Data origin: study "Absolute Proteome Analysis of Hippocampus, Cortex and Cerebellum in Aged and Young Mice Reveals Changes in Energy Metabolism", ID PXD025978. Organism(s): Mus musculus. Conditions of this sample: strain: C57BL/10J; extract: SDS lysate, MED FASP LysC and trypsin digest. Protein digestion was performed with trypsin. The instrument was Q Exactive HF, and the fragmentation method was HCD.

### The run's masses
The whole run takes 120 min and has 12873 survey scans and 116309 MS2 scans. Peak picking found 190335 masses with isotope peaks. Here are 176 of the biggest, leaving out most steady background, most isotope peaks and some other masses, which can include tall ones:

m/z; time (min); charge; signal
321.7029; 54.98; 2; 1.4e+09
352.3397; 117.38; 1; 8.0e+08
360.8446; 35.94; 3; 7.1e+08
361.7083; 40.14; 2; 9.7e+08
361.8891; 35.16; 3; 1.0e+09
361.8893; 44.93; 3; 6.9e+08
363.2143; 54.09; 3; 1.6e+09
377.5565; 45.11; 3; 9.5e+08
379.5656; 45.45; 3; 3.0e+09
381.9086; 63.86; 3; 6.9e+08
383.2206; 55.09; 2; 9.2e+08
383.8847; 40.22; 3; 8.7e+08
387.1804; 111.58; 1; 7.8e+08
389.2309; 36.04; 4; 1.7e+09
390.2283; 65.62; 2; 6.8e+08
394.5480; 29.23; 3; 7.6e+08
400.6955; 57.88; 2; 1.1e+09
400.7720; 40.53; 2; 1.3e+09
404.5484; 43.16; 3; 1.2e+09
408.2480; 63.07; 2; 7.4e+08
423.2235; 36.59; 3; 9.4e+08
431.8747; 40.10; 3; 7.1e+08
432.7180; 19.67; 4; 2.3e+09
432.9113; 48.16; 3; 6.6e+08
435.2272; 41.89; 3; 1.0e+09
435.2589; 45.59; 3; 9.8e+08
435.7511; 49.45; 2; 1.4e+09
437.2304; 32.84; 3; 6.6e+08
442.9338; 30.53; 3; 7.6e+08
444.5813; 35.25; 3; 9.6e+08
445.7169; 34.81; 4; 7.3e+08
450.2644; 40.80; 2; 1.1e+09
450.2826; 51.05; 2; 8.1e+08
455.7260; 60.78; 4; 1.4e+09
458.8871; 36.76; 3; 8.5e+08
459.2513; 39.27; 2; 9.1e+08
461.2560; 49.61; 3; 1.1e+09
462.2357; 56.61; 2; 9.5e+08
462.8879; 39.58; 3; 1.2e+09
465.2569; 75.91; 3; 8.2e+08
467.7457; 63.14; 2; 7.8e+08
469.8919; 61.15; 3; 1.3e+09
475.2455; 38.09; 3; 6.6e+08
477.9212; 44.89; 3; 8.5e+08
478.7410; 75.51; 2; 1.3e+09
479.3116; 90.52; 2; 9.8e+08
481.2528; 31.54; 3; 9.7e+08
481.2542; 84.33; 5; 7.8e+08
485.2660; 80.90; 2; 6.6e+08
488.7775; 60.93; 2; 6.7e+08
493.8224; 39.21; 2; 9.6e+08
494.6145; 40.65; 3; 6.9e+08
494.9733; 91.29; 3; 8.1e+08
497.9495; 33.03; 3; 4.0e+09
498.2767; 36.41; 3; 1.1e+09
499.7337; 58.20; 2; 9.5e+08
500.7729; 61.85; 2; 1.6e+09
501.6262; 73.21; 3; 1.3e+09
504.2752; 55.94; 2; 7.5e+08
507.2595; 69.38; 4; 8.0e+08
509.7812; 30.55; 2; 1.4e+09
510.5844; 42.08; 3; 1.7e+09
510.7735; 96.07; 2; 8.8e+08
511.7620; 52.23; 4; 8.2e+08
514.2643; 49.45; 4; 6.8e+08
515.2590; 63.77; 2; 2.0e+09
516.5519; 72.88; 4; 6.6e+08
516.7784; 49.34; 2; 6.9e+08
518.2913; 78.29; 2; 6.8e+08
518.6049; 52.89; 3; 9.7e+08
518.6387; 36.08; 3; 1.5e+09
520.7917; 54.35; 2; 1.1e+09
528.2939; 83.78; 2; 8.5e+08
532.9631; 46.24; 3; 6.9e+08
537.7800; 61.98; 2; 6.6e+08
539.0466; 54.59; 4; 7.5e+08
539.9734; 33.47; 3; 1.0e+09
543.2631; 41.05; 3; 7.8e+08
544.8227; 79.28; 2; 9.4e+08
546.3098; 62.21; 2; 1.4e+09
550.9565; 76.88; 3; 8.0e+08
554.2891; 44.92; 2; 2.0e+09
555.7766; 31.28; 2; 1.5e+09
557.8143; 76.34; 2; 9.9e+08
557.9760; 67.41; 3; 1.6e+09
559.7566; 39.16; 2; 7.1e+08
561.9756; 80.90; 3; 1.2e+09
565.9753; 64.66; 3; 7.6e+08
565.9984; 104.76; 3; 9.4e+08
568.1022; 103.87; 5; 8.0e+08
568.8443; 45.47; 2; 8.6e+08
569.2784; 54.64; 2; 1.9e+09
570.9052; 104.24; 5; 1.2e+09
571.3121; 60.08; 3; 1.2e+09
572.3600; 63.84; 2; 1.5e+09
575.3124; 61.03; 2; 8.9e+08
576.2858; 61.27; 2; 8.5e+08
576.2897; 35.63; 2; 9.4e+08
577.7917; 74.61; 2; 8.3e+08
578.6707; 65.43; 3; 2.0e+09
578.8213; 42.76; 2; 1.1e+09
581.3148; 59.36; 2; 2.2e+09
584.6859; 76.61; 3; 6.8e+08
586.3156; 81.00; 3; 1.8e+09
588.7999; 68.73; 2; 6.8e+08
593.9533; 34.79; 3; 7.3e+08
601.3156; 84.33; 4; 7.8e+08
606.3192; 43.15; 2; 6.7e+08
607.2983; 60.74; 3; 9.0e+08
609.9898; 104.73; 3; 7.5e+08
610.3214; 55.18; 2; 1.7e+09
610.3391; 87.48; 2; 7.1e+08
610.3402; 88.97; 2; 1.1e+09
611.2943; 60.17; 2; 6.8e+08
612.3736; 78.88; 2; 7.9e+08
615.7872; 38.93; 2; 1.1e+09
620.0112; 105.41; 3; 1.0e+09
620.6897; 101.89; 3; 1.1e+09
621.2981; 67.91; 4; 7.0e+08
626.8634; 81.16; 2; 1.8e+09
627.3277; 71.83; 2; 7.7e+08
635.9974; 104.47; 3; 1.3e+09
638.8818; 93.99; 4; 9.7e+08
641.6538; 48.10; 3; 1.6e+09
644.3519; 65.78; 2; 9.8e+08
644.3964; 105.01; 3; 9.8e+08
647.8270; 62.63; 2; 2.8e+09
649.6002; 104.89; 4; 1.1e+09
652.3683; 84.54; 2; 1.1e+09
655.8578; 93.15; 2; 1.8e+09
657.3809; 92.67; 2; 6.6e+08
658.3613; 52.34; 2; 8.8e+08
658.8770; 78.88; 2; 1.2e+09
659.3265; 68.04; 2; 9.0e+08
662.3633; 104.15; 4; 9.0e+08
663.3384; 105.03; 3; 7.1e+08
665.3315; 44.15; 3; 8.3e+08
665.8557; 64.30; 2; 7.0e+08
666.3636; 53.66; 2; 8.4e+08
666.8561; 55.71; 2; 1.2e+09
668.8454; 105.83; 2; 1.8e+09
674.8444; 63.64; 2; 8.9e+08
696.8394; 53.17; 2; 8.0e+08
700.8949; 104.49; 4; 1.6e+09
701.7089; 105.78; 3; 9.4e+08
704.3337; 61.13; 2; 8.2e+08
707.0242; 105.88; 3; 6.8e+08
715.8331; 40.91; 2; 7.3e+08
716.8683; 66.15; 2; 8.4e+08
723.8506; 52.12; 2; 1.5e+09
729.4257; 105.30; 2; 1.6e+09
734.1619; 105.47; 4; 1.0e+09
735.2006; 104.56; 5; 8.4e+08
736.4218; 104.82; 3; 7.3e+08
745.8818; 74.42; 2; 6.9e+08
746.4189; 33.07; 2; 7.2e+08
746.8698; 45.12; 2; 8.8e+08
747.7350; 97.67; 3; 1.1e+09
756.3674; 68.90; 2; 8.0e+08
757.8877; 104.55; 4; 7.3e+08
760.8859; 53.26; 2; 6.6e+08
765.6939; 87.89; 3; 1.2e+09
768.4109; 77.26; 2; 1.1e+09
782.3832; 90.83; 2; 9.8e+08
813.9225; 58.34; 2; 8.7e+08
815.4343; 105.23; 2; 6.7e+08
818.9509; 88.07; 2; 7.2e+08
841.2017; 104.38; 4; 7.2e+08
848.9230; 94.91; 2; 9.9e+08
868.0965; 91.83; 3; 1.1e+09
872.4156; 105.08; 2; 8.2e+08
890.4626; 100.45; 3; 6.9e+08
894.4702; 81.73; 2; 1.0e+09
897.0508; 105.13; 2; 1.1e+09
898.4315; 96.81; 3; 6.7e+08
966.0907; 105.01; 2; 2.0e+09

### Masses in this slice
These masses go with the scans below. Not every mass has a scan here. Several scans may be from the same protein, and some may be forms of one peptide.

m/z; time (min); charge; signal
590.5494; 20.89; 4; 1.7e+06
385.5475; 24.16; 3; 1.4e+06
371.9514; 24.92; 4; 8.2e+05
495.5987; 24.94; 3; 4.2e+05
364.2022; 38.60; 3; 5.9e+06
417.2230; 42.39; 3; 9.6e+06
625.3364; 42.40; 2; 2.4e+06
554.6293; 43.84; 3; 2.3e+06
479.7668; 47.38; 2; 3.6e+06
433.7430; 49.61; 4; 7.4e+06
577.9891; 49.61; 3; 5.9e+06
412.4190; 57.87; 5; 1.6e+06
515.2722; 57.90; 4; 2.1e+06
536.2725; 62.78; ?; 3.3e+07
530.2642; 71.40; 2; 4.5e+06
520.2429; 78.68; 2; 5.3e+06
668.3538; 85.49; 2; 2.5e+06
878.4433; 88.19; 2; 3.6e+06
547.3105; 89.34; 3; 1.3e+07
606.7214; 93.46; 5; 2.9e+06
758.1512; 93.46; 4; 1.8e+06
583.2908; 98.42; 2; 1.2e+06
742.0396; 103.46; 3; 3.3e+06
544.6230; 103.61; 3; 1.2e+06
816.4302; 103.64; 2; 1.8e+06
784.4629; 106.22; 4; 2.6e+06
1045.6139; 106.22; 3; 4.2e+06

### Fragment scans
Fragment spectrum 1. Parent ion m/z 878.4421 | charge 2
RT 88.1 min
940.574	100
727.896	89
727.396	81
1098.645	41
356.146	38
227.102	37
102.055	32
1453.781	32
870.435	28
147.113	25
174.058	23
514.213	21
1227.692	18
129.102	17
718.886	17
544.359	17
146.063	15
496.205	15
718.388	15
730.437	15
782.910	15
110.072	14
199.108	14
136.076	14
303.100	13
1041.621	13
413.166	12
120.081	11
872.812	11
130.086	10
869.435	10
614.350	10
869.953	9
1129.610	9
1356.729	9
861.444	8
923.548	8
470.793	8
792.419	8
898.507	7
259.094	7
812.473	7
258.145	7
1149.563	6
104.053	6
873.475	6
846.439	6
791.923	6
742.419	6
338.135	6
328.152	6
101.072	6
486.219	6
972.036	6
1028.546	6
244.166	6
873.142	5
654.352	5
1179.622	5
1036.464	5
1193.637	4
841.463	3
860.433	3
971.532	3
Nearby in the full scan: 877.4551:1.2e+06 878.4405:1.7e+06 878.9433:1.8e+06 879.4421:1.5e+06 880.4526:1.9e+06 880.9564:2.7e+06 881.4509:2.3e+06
Labelled peaks: [(147.113, "y1+ +K"), (544.359, "y4+ +RLQ"), (730.437, "y5+ +W"), (940.574, "y7+ +PL"), (470.793, "y7++"), (1041.621, "y8+ +T"), (1098.645, "y9+ +G"), (1227.692, "y10+ +E"), (614.350, "y10++"), (1356.729, "y11+ +E"), (1453.781, "y12+ +P"), (727.396, "y12++"), (791.923, "y13++ +E"), (174.058, "b1+ +(+42.01)-M"), (303.100, "b2+ +E"), (129.102, "y1-H2O+"), (130.086, "y1-NH3+"), (258.145, "y2-NH3+"), (923.548, "y7-NH3+"), (718.388, "y12-H2O++"), (718.886, "y12-NH3++"), (782.910, "y13-H2O++"), (146.063, "a1+"), (869.435, "p-H2O++"), (199.108, "internal TP"), (227.102, "internal EP"), (259.094, "internal EE"), (338.135, "internal EPE-H2O"), (356.146, "internal EPE"), (413.166, "internal PEEG"), (514.213, "internal PEEGT"), (101.072, "Imm-Q"), (102.055, "Imm-E"), (104.053, "Imm-M"), (727.896, "y12++ M+1"), (792.419, "y13++ M+1")]
Leading candidate: (+42.01)-MEPEEGTPLWRLQK
How sure: 0.99
Other contenders: n/a
Source protein: COMM domain-containing protein 8 (Commd8, Q9CZG3)

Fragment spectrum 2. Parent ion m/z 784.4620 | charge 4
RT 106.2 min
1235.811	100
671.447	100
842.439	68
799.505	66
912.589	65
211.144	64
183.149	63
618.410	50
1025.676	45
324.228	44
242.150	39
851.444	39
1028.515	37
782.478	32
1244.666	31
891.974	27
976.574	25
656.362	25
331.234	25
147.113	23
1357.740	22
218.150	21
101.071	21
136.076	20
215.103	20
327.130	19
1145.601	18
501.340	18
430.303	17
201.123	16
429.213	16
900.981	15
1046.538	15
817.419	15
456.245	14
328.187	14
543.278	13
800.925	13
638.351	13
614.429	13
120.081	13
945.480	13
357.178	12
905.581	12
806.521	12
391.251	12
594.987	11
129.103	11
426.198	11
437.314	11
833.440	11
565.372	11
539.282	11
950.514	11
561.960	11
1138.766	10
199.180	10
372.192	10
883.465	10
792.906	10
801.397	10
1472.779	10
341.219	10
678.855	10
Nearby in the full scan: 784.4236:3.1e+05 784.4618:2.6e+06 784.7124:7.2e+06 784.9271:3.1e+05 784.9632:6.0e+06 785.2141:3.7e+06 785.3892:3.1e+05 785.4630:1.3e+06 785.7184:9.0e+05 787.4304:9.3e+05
Labelled peaks: [(147.113, "y1+ +K"), (218.150, "y2+ +A"), (331.234, "y3+ +L"), (430.303, "y4+ +V"), (501.340, "y5+ +A"), (614.429, "y6+ +L"), (671.447, "y7+ +G"), (799.505, "y8+ +Q"), (912.589, "y9+ +L"), (1025.676, "y10+ +L"), (1138.766, "y11+ +I"), (1235.811, "y12+ +P"), (618.410, "y12++"), (215.103, "b2+ +VD"), (328.187, "b3+ +L"), (456.245, "b4+ +Q"), (543.278, "b5+ +S"), (656.362, "b6+ +L"), (1244.666, "b11+"), (1357.740, "b12+ +L"), (1472.779, "b13+ +D"), (800.925, "b14++ +Q"), (851.444, "b15++ +T"), (900.981, "b16++ +V"), (950.514, "b17++ +V"), (129.103, "y1-H2O+"), (201.123, "y2-NH3+"), (782.478, "y8-NH3+"), (638.351, "b6-H2O+"), (842.439, "b15-H2O++"), (891.974, "b16-H2O++"), (183.149, "internal LP-CO"), (211.144, "internal LP"), (242.150, "internal LQ"), (324.228, "internal PIL"), (341.219, "internal GLAV"), (357.178, "internal DLQ"), (437.314, "internal PILL"), (565.372, "internal PILLQ"), (101.071, "Imm-Q"), (136.076, "Imm-Y")]
Leading candidate: VDLQSLPTRAYLDQTVVPILLQGLAVLAK
How sure: 0.99
Other contenders: n/a
Source protein: Protein dpy-30 homolog (Dpy30, Q99LT0)

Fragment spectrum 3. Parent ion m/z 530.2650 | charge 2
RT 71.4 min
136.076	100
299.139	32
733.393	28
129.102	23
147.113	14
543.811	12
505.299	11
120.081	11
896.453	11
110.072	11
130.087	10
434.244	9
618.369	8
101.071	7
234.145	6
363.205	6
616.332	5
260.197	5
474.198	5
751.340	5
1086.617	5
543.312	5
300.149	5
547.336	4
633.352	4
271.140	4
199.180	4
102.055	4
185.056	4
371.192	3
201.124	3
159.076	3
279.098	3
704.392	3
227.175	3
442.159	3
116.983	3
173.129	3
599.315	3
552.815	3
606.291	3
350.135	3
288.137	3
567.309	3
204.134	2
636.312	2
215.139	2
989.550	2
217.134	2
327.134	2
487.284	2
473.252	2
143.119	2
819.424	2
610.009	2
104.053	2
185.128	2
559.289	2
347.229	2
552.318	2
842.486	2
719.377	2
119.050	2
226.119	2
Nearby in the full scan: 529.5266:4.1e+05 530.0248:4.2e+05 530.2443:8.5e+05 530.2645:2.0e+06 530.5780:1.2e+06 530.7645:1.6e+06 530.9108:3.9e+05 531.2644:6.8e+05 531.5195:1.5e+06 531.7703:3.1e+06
Labelled peaks: [(147.113, "y1+ +K"), (260.197, "y2+ +L"), (363.205, "y3+ +C"), (434.244, "y4+ +A"), (547.336, "y5+ +I"), (618.369, "y6+ +A"), (733.393, "y7+ +D"), (896.453, "y8+ +Y"), (327.134, "b2+ +YY"), (442.159, "b3+ +D"), (129.102, "y1-H2O+"), (130.087, "y1-NH3+"), (299.139, "a2+"), (185.128, "internal AI"), (279.098, "internal YD"), (288.137, "internal IAC"), (350.135, "internal YDA"), (371.192, "internal DAIA"), (136.076, "Imm-Y")]
Leading candidate: YYDAIACLK
How sure: 0.99
Other contenders: n/a
Source protein: AH receptor-interacting protein (Aip, O08915)

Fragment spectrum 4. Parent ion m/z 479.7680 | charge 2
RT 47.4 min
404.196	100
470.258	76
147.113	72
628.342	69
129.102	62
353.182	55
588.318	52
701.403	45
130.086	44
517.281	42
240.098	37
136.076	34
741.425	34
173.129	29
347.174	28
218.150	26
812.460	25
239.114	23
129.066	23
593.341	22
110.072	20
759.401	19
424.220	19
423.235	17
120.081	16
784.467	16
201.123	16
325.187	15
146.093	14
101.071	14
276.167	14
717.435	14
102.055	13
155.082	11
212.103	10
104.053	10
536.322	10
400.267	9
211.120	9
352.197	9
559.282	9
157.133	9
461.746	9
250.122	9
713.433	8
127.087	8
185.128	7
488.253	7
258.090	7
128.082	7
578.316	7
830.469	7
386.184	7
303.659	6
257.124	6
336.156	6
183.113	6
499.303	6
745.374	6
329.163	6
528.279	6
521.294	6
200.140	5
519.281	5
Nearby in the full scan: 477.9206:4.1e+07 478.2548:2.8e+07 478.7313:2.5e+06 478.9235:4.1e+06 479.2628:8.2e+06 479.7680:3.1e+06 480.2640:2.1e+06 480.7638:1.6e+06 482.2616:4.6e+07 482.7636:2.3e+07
Labelled peaks: nothing assigned
Leading candidate: unassigned

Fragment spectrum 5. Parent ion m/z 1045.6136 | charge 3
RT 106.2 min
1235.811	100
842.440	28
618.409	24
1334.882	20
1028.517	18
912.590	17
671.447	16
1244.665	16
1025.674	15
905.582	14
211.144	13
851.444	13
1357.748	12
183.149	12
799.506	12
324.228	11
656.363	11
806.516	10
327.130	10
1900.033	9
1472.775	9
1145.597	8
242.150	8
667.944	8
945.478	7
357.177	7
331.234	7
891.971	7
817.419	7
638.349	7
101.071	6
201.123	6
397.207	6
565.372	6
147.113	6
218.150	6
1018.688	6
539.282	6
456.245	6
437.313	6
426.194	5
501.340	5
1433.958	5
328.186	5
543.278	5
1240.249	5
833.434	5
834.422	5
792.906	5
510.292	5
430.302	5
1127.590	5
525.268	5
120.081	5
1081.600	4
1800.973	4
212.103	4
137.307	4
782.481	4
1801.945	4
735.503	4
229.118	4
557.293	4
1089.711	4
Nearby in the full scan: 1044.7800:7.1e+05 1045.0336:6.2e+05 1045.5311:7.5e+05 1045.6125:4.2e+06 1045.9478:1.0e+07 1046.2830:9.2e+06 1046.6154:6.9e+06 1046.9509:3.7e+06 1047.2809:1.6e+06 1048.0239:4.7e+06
Same neutral mass as scan 2, at another charge and at about the same time. Shared peaks include scan 2's y4+, y5+, y7+, y8+, y9+, y10+, y12+ and y12++.
Labelled peaks: [(147.113, "y1+ +K"), (218.150, "y2+ +A"), (331.234, "y3+ +L"), (430.302, "y4+ +V"), (501.340, "y5+ +A"), (671.447, "y7+ +GL"), (799.506, "y8+ +Q"), (912.590, "y9+ +L"), (1025.674, "y10+ +L"), (1235.811, "y12+ +PI"), (618.409, "y12++"), (1334.882, "y13+ +V"), (667.944, "y13++"), (1433.958, "y14+ +V"), (1240.249, "y23++"), (328.186, "b3+ +VDL"), (456.245, "b4+ +Q"), (543.278, "b5+ +S"), (656.363, "b6+ +L"), (1081.600, "b10+"), (1244.665, "b11+ +Y"), (1357.748, "b12+ +L"), (1472.775, "b13+ +D"), (851.444, "b15++ +QT"), (1900.033, "b17+ +VV"), (201.123, "y2-NH3+"), (782.481, "y8-NH3+"), (525.268, "b5-H2O+"), (638.349, "b6-H2O+"), (842.440, "b15-H2O++"), (891.971, "b16-H2O++"), (183.149, "internal LP-CO"), (211.144, "internal LP"), (229.118, "internal DL"), (242.150, "internal LQ"), (324.228, "internal PIL"), (357.177, "internal DLQ"), (437.313, "internal PILL"), (565.372, "internal PILLQ"), (101.071, "Imm-Q")]
Leading candidate: VDLQSLPTRAYLDQTVVPILLQGLAVLAK
How sure: 0.99
Other contenders: n/a
Source protein: Protein dpy-30 homolog (Dpy30, Q99LT0)

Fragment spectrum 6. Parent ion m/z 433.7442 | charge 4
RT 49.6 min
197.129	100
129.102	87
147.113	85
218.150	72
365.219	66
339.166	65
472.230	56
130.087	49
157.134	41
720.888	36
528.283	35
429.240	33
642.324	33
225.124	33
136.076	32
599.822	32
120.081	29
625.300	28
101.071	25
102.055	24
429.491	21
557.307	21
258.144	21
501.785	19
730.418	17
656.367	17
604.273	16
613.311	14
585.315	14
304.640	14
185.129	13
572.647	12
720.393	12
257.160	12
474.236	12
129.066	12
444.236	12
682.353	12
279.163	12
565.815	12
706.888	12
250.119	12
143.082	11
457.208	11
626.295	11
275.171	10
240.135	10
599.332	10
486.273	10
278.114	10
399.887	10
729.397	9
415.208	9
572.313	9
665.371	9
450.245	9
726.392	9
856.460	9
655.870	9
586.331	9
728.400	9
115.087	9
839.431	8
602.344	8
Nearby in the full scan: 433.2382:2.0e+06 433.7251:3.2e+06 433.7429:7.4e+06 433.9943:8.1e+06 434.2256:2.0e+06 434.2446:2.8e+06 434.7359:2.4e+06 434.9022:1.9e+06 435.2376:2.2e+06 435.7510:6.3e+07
Labelled peaks: [(147.113, "y1+ +K"), (275.171, "y2+ +Q"), (501.785, "y8++"), (565.815, "y9++ +Q"), (486.273, "y12+++ +RGL"), (602.344, "b5+"), (729.397, "b12++"), (129.102, "y1-H2O+"), (130.087, "y1-NH3+"), (257.160, "y2-H2O+"), (258.144, "y2-NH3+"), (557.307, "y9-NH3++"), (415.208, "b3-NH3+"), (472.230, "b4-NH3+"), (585.315, "b5-NH3+"), (599.332, "b10-H2O++"), (599.822, "b10-NH3++"), (655.870, "b11-H2O++"), (656.367, "b11-NH3++"), (720.393, "b12-H2O++"), (720.888, "b12-NH3++"), (101.071, "a1+"), (429.240, "p-H2O++++"), (429.491, "p-NH3++++"), (102.055, "Imm-E"), (120.081, "Imm-F")]
Leading candidate: QFRGLQSRIELEQK
How sure: 0.90
Other contenders: n/a
Source protein: Plasma membrane calcium-transporting ATPase 4 (Atp2b4, Q6Q477)

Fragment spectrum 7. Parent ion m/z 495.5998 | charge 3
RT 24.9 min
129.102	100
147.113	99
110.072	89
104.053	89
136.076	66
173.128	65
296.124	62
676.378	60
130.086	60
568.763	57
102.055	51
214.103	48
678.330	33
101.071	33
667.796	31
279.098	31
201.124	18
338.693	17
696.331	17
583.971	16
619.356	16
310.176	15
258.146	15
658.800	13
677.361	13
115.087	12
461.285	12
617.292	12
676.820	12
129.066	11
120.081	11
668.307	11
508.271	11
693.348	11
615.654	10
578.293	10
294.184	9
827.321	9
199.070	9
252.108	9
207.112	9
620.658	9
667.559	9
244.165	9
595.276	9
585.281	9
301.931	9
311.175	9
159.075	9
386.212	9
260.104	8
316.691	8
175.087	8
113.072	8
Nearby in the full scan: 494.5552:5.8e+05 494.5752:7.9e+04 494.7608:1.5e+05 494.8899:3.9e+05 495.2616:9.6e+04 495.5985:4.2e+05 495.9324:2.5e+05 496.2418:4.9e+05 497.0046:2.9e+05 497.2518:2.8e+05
Labelled peaks: [(147.113, "y1+ +K"), (461.285, "y4+ +SAR"), (619.356, "y6+ +SA"), (310.176, "y6++"), (676.378, "y7+ +G"), (338.693, "y7++"), (595.276, "b6+"), (696.331, "b7+ +T"), (129.102, "y1-H2O+"), (130.086, "y1-NH3+"), (258.146, "y5-NH3++"), (175.087, "b4-H2O++"), (678.330, "b7-H2O+"), (115.087, "a2+"), (386.212, "internal ASAR"), (110.072, "Imm-H")]
Leading candidate: AAHSIDTLGSASARK
How sure: 0.90
Other contenders: n/a
Source protein: Acyl-CoA dehydrogenase family member 11 (Acad11, Q80XL6)

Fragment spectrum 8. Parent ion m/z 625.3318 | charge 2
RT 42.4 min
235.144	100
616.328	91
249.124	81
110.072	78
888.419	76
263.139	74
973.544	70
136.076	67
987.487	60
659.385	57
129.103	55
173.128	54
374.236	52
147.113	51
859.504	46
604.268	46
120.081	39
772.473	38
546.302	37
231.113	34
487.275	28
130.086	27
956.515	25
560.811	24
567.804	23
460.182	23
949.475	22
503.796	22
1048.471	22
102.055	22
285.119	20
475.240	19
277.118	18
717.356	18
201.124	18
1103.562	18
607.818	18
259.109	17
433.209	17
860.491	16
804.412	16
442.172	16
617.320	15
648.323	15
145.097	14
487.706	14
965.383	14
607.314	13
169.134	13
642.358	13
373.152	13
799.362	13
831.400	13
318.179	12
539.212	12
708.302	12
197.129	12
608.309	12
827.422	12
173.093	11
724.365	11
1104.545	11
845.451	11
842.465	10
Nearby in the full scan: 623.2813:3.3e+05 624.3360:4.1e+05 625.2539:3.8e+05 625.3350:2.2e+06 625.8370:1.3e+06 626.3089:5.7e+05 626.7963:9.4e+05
Labelled peaks: [(147.113, "y1+ +K"), (546.302, "y4+ +RNE"), (659.385, "y5+ +I"), (772.473, "y6+ +L"), (859.504, "y7+ +S"), (973.544, "y8+ +N"), (487.275, "y8++"), (560.811, "y9++ +F"), (277.118, "b2+ +EF"), (1103.562, "b9+"), (129.103, "y1-H2O+"), (130.086, "y1-NH3+"), (642.358, "y5-NH3+"), (956.515, "y8-NH3+"), (259.109, "b2-H2O+"), (373.152, "b3-H2O+"), (460.182, "b4-H2O+"), (842.465, "b7-H2O+"), (102.055, "a1+"), (249.124, "a2+"), (616.328, "p-H2O++"), (120.081, "Imm-F")]
Leading candidate: EFNSLIRNEK
How sure: 0.99
Other contenders: n/a
Source protein: Plasma membrane calcium-transporting ATPase 4 (Atp2b4, Q6Q477)

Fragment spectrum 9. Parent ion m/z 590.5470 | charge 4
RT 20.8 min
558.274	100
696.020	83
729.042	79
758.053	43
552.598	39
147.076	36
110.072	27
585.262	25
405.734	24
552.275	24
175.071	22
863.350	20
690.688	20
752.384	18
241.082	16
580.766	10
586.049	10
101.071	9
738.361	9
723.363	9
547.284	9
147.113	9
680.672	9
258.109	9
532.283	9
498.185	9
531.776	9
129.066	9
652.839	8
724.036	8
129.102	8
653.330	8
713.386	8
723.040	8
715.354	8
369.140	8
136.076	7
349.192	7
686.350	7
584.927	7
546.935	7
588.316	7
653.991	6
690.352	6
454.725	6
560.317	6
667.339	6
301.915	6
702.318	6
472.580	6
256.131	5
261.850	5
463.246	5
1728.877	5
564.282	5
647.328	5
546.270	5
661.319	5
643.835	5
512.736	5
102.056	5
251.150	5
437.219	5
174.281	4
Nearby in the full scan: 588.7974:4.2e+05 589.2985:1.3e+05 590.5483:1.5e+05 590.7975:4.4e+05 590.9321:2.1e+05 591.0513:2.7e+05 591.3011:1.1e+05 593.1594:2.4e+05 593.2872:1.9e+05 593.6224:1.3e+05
Labelled peaks: nothing assigned
Leading candidate: no confident match

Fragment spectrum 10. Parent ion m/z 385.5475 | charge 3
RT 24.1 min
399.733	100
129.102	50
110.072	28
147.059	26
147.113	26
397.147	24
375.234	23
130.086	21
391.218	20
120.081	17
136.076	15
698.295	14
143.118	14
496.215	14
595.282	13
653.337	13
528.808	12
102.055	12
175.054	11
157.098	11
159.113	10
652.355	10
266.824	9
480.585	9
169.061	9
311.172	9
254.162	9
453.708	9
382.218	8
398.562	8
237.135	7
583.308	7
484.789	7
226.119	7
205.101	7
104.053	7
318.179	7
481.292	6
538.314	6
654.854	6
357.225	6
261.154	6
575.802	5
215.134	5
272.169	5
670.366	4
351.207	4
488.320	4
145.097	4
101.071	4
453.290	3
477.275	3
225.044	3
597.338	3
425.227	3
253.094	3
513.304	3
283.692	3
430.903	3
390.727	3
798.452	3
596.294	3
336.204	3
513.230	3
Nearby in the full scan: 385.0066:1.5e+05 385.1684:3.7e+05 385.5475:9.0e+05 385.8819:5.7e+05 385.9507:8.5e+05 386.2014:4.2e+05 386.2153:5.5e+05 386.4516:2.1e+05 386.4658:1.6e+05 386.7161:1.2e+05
Labelled peaks: [(147.113, "y1+ +K"), (261.154, "y2+ +N"), (318.179, "y3+ +G"), (351.207, "y6++ +RQV"), (798.452, "y7+ +P"), (399.733, "y7++"), (484.789, "y9++ +GL"), (513.304, "y10++ +G"), (129.102, "y1-H2O+"), (130.086, "y1-NH3+"), (391.218, "y7-NH3++"), (169.061, "b2-H2O+"), (102.055, "a1+"), (382.218, "internal PRQ"), (481.292, "internal PRQV"), (538.314, "internal PRQVG"), (652.355, "internal PRQVGN"), (101.071, "Imm-Q")]
Leading candidate: EGGLPRQVGNK
How sure: 0.99
Other contenders: n/a
Source protein: Plasma membrane calcium-transporting ATPase 4 (Atp2b4, Q6Q477)

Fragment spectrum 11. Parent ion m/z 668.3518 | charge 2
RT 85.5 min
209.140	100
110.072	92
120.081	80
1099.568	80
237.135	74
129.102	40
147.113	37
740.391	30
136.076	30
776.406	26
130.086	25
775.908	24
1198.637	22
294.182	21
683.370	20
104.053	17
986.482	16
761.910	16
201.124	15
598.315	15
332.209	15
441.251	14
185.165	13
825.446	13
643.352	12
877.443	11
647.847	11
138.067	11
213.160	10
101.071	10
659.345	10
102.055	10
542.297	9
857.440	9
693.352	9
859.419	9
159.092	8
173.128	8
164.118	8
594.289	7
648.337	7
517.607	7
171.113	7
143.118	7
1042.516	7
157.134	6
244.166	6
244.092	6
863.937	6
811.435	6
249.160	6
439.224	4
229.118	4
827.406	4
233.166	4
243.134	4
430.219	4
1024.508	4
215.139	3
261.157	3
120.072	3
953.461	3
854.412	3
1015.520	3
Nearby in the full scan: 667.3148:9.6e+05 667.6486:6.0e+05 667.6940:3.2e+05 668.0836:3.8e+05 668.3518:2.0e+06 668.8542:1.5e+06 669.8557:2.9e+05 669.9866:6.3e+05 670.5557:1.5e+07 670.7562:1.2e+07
Labelled peaks: [(147.113, "y1+ +K"), (294.182, "y2+ +F"), (441.251, "y3+ +F"), (542.297, "y4+ +T"), (857.440, "y7+ +DVT"), (986.482, "y8+ +E"), (1099.568, "y9+ +L"), (1198.637, "y10+ +V"), (237.135, "b2+ +HV"), (594.289, "b5+ +LED"), (693.352, "b6+ +V"), (1042.516, "b9+ +TTF"), (129.102, "y1-H2O+"), (130.086, "y1-NH3+"), (332.209, "b3-H2O+"), (877.443, "b8-H2O+"), (439.224, "b8-H2O++"), (1024.508, "b9-H2O+"), (209.140, "a2+"), (659.345, "p-H2O++"), (173.128, "internal VT-CO"), (185.165, "internal VL-CO"), (201.124, "internal VT"), (213.160, "internal VL"), (215.139, "internal LE-CO"), (243.134, "internal LE"), (102.055, "Imm-E"), (110.072, "Imm-H"), (120.081, "Imm-F")]
Leading candidate: HVLEDVTTFFK
How sure: 0.99
Other contenders: n/a
Source protein: COMM domain-containing protein 8 (Commd8, Q9CZG3)

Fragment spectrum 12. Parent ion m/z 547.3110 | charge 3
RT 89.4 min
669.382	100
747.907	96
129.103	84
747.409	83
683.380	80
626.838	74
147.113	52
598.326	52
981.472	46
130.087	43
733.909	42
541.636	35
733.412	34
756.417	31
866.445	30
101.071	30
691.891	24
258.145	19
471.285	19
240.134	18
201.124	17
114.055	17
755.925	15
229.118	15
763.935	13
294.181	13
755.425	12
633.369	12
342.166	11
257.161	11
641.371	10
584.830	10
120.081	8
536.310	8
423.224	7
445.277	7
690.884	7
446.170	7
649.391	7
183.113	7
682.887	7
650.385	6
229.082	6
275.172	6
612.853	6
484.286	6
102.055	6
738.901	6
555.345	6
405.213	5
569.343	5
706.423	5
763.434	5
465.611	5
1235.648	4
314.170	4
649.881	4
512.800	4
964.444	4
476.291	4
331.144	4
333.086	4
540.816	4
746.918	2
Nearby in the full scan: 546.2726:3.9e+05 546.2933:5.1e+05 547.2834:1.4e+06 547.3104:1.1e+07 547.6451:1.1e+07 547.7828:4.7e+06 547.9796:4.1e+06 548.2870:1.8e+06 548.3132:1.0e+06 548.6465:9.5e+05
Labelled peaks: [(147.113, "y1+ +K"), (275.172, "y2+ +Q"), (445.277, "y4+ +GI"), (423.224, "y7++ +RED"), (649.881, "y11++"), (706.423, "y12++ +L"), (471.285, "y12+++"), (763.935, "y13++ +D"), (114.055, "b1+ +(+42.01)-A"), (229.082, "b2+ +D"), (342.166, "b3+ +L"), (476.291, "b8++"), (540.816, "b9++ +E"), (598.326, "b10++ +D"), (626.838, "b11++ +G"), (683.380, "b12++ +I"), (747.409, "b13++ +Q"), (129.103, "y1-H2O+"), (130.087, "y1-NH3+"), (257.161, "y2-H2O+"), (258.145, "y2-NH3+"), (584.830, "y10-NH3++"), (641.371, "y11-NH3++"), (755.425, "y13-NH3++"), (1235.648, "b11-NH3+"), (738.901, "b13-NH3++"), (314.170, "a3+"), (541.636, "p-NH3+++"), (101.071, "Imm-Q"), (102.055, "Imm-E"), (650.385, "y11++ M+1"), (747.907, "b13++ M+1"), (755.925, "y13-NH3++ M+1")]
Leading candidate: (+42.01)-ADLIARLREDGIQK
How sure: 0.99
Other contenders: n/a
Source protein: AH receptor-interacting protein (Aip, O08915)
Likely co-fragmented peptide: IDCNLLEFK (2+, m/z 547.78): b2+ 229.118, y2+ 294.181, b4+ 446.170, y4+ 536.310, y5+ 649.391, y6+ 763.434, y7+ 866.445, y8+ 981.472

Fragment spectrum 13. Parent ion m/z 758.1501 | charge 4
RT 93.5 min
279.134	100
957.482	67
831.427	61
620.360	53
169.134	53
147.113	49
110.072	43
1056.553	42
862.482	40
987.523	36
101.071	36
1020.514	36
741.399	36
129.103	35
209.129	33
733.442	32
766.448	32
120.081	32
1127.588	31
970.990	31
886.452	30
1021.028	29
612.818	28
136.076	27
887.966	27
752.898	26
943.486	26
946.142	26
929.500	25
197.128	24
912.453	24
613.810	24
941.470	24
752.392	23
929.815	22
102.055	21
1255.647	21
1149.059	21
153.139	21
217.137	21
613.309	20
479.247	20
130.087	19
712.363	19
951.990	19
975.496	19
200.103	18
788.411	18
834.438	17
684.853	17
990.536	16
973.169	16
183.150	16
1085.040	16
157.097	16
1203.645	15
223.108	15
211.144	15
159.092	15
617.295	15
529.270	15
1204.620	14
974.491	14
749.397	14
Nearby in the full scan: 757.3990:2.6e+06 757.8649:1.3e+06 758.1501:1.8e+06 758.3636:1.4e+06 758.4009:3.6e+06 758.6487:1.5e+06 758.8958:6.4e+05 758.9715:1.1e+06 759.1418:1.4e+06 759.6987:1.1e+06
Labelled peaks: [(147.113, "y1+ +K"), (620.360, "y5+"), (733.442, "y6+ +I"), (862.482, "y7+ +E"), (990.536, "y8+ +Q"), (1203.645, "y11+ +GGV"), (752.392, "y13++ +HY"), (831.427, "y15++ +SA"), (887.966, "y16++ +I"), (951.990, "y17++ +Q"), (987.523, "y18++ +A"), (886.452, "b8+"), (957.482, "b9+ +A"), (479.247, "b9++"), (1056.553, "b10+ +V"), (1127.588, "b11+ +A"), (1255.647, "b12+ +Q"), (970.990, "b19++"), (1020.514, "b20++ +V"), (1149.059, "b22++ +QE"), (129.103, "y1-H2O+"), (130.087, "y1-NH3+"), (943.486, "y17-NH3++"), (217.137, "a2+"), (157.097, "internal GV"), (200.103, "internal AQ"), (101.071, "Imm-Q"), (102.055, "Imm-E"), (110.072, "Imm-H"), (136.076, "Imm-Y"), (752.898, "y13++ M+1")]
Leading candidate: LMELRGADAVAQISAHYGGVQEICTRLK
How sure: 0.99
Other contenders: n/a
Source protein: Plasma membrane calcium-transporting ATPase 4 (Atp2b4, Q6Q477)

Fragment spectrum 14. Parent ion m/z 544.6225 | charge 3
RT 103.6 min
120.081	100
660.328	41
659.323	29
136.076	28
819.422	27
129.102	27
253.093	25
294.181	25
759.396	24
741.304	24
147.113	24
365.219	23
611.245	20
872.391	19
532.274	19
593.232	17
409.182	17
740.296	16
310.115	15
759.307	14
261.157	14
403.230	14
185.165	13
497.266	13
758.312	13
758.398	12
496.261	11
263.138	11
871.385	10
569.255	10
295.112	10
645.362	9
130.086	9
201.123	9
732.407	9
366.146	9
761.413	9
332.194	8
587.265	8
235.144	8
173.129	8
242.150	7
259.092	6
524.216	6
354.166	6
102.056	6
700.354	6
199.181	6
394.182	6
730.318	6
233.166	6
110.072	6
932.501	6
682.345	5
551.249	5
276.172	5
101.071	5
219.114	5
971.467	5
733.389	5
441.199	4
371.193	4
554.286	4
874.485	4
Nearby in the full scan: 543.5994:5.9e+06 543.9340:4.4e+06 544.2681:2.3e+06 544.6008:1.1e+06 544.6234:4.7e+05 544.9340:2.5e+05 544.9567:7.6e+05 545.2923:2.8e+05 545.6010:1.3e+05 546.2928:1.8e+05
Labelled peaks: [(147.113, "y1+ +K"), (261.157, "y2+ +N"), (332.194, "y3+ +A"), (403.230, "y4+ +A"), (532.274, "y5+ +E"), (645.362, "y6+ +L"), (819.422, "y8+ +SS"), (932.501, "y9+ +I"), (259.092, "b2+ +EE"), (587.265, "b5+ +LQS"), (700.354, "b6+ +L"), (129.102, "y1-H2O+"), (130.086, "y1-NH3+"), (354.166, "b3-H2O+"), (569.255, "b5-H2O+"), (682.345, "b6-H2O+"), (102.056, "a1+"), (371.193, "internal ELQ"), (101.071, "Imm-Q")]
Leading candidate: EELQSLISSLEAANK
How sure: 0.99
Other contenders: n/a
Source protein: COMM domain-containing protein 8 (Commd8, Q9CZG3)

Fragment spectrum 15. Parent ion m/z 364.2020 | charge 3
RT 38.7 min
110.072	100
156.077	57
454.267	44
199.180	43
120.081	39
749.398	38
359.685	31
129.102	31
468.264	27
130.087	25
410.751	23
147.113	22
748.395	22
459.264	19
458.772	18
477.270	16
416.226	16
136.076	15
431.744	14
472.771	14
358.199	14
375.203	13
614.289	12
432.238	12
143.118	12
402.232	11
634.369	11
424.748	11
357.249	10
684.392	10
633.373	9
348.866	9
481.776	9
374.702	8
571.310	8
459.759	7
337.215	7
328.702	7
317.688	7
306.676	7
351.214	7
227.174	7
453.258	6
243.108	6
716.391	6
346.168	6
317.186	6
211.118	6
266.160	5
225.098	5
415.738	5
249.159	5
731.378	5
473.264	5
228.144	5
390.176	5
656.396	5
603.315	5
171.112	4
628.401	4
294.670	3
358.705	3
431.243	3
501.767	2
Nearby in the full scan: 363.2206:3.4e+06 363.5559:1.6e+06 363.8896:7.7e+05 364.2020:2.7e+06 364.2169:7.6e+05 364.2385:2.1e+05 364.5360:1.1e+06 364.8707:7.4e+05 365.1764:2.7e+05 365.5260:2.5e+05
Labelled peaks: [(156.077, "y1+ +H"), (243.108, "y2+ +S"), (390.176, "y3+ +F"), (716.391, "y6+ +RGI"), (432.238, "y7++ +F"), (228.144, "b2+ +AR"), (266.160, "b4++ +FR"), (294.670, "b5++ +G"), (351.214, "b6++ +I"), (424.748, "b7++ +F"), (468.264, "b8++ +S"), (225.098, "y2-H2O+"), (501.767, "y8-NH3++"), (211.118, "b2-NH3+"), (571.310, "b5-NH3+"), (684.392, "b6-NH3+"), (415.738, "b7-H2O++"), (459.264, "b8-H2O++"), (459.759, "b8-NH3++"), (358.199, "p-H2O+++"), (110.072, "Imm-H"), (120.081, "Imm-F")]
Leading candidate: ARFRGIFSH
How sure: 0.99
Other contenders: n/a
Source protein: AH receptor-interacting protein (Aip, O08915)

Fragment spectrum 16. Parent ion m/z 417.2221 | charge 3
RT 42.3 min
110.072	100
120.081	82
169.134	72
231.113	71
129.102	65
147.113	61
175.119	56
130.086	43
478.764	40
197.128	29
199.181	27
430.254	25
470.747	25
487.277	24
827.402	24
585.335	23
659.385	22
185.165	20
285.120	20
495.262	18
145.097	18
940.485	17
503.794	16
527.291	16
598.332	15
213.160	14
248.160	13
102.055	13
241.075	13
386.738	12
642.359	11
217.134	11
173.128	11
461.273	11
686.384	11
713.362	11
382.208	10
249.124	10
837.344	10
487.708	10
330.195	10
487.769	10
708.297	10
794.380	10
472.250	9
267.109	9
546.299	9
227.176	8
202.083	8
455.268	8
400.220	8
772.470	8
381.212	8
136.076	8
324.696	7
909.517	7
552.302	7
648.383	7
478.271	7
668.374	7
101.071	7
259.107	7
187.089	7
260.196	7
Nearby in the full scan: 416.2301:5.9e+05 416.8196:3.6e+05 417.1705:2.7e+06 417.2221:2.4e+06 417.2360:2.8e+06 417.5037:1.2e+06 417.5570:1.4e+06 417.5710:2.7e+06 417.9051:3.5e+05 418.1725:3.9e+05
The same neutral mass as scan 8, at another charge and at about the same time. Shared peaks include scan 8's y1+, y4+, y5+, y6+ and y8++.
Labelled peaks: [(147.113, "y1+ +K"), (546.299, "y4+ +RNE"), (659.385, "y5+ +I"), (330.195, "y5++"), (772.470, "y6+ +L"), (386.738, "y6++"), (430.254, "y7++ +S"), (487.277, "y8++ +N"), (129.102, "y1-H2O+"), (130.086, "y1-NH3+"), (187.089, "y3-NH3++"), (642.359, "y5-NH3+"), (478.271, "y8-H2O++"), (478.764, "y8-NH3++"), (552.302, "y9-NH3++"), (259.107, "b2-H2O+"), (102.055, "a1+"), (249.124, "a2+"), (120.081, "Imm-F")]
Leading candidate: EFNSLIRNEK
How sure: 0.99
Other contenders: n/a
Source protein: Plasma membrane calcium-transporting ATPase 4 (Atp2b4, Q6Q477)

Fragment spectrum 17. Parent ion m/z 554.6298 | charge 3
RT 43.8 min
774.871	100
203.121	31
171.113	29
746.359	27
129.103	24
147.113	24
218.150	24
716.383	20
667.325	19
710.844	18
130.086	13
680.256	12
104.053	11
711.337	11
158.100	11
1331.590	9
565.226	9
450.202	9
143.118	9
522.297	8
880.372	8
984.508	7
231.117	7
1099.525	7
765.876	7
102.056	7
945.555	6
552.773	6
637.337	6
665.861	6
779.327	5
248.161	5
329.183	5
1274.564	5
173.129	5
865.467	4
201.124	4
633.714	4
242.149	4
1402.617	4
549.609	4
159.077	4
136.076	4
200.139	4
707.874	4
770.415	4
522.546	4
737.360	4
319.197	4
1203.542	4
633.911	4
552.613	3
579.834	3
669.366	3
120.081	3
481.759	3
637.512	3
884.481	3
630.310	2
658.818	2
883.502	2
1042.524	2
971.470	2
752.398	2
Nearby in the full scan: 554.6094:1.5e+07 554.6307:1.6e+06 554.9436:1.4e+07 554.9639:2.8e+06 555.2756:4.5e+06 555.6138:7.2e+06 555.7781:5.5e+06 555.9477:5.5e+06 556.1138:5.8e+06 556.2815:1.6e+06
Labelled peaks: [(147.113, "y1+ +K"), (248.161, "y2+ +T"), (319.197, "y3+ +A"), (945.555, "y9+"), (579.834, "y11++ +NV"), (637.337, "y12++ +D"), (665.861, "y13++ +G"), (716.383, "y14++ +T"), (231.117, "b2+ +MV"), (129.103, "y1-H2O+"), (130.086, "y1-NH3+"), (707.874, "y14-NH3++"), (203.121, "a2+"), (104.053, "Imm-M")]
Leading candidate: MVTGDNVNTARAIATK
How sure: 0.99
Other contenders: n/a
Source protein: Plasma membrane calcium-transporting ATPase 4 (Atp2b4, Q6Q477)

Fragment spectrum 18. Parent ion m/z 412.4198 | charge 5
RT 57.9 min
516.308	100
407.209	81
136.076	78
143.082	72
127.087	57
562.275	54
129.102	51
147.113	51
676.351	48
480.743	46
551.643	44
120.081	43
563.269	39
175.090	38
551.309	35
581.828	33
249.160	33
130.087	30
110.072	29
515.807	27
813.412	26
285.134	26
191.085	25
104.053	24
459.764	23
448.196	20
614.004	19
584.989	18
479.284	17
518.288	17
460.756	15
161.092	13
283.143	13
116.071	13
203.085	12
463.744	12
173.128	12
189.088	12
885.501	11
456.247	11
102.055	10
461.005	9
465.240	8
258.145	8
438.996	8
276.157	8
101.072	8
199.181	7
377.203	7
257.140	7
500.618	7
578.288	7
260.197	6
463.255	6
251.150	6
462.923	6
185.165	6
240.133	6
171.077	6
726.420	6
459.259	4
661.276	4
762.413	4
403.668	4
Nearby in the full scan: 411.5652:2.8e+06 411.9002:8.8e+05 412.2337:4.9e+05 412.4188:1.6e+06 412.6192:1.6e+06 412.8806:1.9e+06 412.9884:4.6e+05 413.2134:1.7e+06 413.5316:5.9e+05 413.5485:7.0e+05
Labelled peaks: [(147.113, "y1+ +K"), (465.240, "y8++"), (578.288, "y10++ +PE"), (518.288, "y13+++ +IRK"), (551.309, "y14+++ +V"), (584.989, "y15+++ +T"), (614.004, "y16+++ +S"), (377.203, "b10+++"), (129.102, "y1-H2O+"), (130.087, "y1-NH3+"), (885.501, "b8-H2O+"), (191.085, "a2+"), (102.055, "Imm-E"), (104.053, "Imm-M"), (120.081, "Imm-F"), (551.643, "y14+++ M+1")]
Leading candidate: SMSTVIRKPEGGFRMFSK
How sure: 0.90
Other contenders: n/a
Source protein: Plasma membrane calcium-transporting ATPase 4 (Atp2b4, Q6Q477)

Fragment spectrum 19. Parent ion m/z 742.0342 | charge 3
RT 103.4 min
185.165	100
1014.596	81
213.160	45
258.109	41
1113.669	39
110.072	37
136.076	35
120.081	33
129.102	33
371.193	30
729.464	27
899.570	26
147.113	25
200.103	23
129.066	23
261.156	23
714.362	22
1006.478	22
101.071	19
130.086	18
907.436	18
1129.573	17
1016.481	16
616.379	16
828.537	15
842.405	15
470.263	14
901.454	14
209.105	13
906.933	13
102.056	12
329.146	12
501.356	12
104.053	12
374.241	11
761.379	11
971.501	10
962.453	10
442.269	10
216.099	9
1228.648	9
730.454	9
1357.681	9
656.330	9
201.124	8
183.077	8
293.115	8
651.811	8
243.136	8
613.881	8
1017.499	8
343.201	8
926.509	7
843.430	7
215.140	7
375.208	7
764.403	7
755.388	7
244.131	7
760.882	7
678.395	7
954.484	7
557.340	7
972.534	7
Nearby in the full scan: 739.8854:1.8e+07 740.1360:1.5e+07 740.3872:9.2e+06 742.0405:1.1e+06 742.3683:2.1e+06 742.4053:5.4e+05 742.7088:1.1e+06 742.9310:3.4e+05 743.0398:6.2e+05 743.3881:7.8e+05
Labelled peaks: [(147.113, "y1+ +K"), (261.156, "y2+ +N"), (374.241, "y3+ +L"), (764.403, "y7+"), (901.454, "y8+ +H"), (1016.481, "y9+ +D"), (1129.573, "y10+ +L"), (1228.648, "y11+ +V"), (1357.681, "y12+ +E"), (760.882, "y13++ +Y"), (842.405, "y14++ +Y"), (906.933, "y15++ +E"), (1006.478, "y17++ +AQ"), (213.160, "b2+ +LV"), (129.102, "y1-H2O+"), (130.086, "y1-NH3+"), (244.131, "y2-NH3+"), (557.340, "y5-NH3+"), (962.453, "y16-NH3++"), (185.165, "a2+"), (329.146, "internal AQE"), (101.071, "Imm-Q"), (102.056, "Imm-E"), (110.072, "Imm-H"), (136.076, "Imm-Y"), (761.379, "y13++ M+1"), (907.436, "y15++ M+1")]
Leading candidate: LVAQEYYEVLDHCSSILNK
How sure: 0.90
Other contenders: n/a
Source protein: AH receptor-interacting protein (Aip, O08915)

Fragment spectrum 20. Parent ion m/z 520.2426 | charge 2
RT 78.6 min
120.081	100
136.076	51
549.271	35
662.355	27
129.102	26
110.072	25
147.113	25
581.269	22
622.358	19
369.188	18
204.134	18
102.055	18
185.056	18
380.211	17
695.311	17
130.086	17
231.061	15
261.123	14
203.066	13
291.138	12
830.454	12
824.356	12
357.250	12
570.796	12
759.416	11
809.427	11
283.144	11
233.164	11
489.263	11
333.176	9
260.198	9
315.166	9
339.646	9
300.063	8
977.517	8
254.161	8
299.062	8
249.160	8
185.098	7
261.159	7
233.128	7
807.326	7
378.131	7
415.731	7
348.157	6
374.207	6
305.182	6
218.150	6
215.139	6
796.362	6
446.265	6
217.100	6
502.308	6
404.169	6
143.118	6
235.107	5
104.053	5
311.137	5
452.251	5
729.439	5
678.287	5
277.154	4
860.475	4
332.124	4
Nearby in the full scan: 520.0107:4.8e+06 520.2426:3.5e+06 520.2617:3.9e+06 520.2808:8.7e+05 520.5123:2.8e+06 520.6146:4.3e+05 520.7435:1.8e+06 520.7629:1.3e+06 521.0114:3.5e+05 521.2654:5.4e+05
Labelled peaks: [(147.113, "y1+ +K"), (204.134, "y2+ +G"), (333.176, "y3+ +E"), (446.265, "y4+ +L"), (549.271, "y5+ +C"), (662.355, "y6+ +L"), (809.427, "y7+ +F"), (231.061, "b2+ +DD"), (378.131, "b3+ +F"), (129.102, "y1-H2O+"), (130.086, "y1-NH3+"), (315.166, "y3-H2O+"), (203.066, "a2+"), (102.055, "Imm-E"), (120.081, "Imm-F")]
Leading candidate: DDFLCLEGK
How sure: 0.99
Other contenders: n/a
Source protein: Plasma membrane calcium-transporting ATPase 4 (Atp2b4, Q6Q477)

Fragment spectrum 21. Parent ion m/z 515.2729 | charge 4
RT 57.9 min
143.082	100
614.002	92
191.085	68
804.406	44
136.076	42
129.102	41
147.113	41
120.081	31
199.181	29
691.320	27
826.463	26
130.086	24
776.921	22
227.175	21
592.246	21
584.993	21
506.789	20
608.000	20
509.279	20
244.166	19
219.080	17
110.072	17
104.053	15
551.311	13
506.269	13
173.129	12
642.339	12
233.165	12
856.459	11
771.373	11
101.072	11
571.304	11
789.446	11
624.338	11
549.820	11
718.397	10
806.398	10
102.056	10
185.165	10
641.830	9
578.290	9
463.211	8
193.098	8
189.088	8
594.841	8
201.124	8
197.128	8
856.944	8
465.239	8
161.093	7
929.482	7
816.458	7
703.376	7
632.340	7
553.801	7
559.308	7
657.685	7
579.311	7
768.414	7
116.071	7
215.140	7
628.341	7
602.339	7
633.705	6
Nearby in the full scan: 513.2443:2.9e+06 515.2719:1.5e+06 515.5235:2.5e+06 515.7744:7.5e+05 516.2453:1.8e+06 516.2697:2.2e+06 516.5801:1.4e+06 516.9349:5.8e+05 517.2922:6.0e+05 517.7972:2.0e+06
The same neutral mass as scan 18, in a different charge state and at about the same time. The peaks in common include scan 18's y1+, y8++, y10++, y14+++, y15+++ and y16+++.
Labelled peaks: [(147.113, "y1+ +K"), (929.482, "y8+"), (465.239, "y8++"), (578.290, "y10++ +PE"), (642.339, "y11++ +K"), (776.921, "y13++ +IR"), (826.463, "y14++ +V"), (551.311, "y14+++"), (584.993, "y15+++ +T"), (614.002, "y16+++ +S"), (657.685, "y17+++ +M"), (219.080, "b2+ +SM"), (129.102, "y1-H2O+"), (130.086, "y1-NH3+"), (768.414, "y13-NH3++"), (191.085, "a2+"), (102.056, "Imm-E"), (104.053, "Imm-M"), (120.081, "Imm-F")]
Leading candidate: SMSTVIRKPEGGFRMFSK
How sure: 0.99
Other contenders: n/a
Source protein: Plasma membrane calcium-transporting ATPase 4 (Atp2b4, Q6Q477)

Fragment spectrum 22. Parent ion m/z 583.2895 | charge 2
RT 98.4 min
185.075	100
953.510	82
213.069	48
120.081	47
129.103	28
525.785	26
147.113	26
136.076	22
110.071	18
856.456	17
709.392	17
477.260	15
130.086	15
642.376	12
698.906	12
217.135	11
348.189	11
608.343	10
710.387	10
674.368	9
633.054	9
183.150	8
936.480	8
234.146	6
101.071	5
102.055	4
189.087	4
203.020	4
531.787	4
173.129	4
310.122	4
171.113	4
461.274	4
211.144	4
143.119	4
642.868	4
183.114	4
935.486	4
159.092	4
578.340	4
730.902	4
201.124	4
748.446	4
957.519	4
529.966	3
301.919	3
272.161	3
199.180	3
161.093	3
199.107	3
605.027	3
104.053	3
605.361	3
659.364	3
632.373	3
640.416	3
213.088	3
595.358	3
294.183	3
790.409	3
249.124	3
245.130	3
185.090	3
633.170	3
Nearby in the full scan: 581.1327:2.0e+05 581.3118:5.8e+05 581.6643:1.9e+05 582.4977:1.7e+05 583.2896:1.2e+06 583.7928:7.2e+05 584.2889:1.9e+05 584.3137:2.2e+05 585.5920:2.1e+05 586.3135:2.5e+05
Labelled peaks: nothing assigned
Leading candidate: no peptide assigned

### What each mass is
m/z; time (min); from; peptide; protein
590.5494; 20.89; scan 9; not assigned; -
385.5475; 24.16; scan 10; EGGLPRQVGNK; Atp2b4
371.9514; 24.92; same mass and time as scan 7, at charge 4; AAHSIDTLGSASARK; Acad11
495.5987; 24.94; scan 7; AAHSIDTLGSASARK; Acad11
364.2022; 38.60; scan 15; ARFRGIFSH; Aip
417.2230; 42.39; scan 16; EFNSLIRNEK; Atp2b4
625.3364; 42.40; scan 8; EFNSLIRNEK; Atp2b4
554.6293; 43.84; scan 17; MVTGDNVNTARAIATK; Atp2b4
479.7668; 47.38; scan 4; not assigned; -
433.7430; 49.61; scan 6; QFRGLQSRIELEQK; Atp2b4
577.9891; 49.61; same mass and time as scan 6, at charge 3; QFRGLQSRIELEQK; Atp2b4
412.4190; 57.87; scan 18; SMSTVIRKPEGGFRMFSK; Atp2b4
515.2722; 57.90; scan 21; SMSTVIRKPEGGFRMFSK; Atp2b4
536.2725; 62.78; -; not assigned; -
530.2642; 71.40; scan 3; YYDAIACLK; Aip
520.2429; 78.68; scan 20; DDFLCLEGK; Atp2b4
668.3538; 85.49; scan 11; HVLEDVTTFFK; Commd8
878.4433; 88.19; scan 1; (+42.01)-MEPEEGTPLWRLQK; Commd8
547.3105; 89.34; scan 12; (+42.01)-ADLIARLREDGIQK; Aip
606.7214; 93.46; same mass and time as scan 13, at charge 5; LMELRGADAVAQISAHYGGVQEICTRLK; Atp2b4
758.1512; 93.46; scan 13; LMELRGADAVAQISAHYGGVQEICTRLK; Atp2b4
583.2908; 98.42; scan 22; not assigned; -
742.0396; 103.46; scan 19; LVAQEYYEVLDHCSSILNK; Aip
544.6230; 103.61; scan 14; EELQSLISSLEAANK; Commd8
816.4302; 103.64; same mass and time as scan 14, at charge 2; EELQSLISSLEAANK; Commd8
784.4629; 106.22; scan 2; VDLQSLPTRAYLDQTVVPILLQGLAVLAK; Dpy30
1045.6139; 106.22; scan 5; VDLQSLPTRAYLDQTVVPILLQGLAVLAK; Dpy30

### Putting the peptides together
- Scans 1, 11 and 14: 3 peptides of COMM domain-containing protein 8 (Commd8, Q9CZG3). These scans cover residues 1-14, 53-63 and 163-177 of its 183 residues.
- Scans 3, 12, 15 and 19: 4 peptides of AH receptor-interacting protein (Aip, O08915). These scans cover residues 2-15, 202-210, 242-260 and 322-330 of its 330 residues.
- Scans 6, 8, 10, 13, 16, 17, 18, 20 and 21: 7 peptides of Plasma membrane calcium-transporting ATPase 4 (Atp2b4, Q6Q477). These scans cover residues 32-59, 176-189, 525-535, 575-592, 695-710 and 718-736 of its 1205 residues.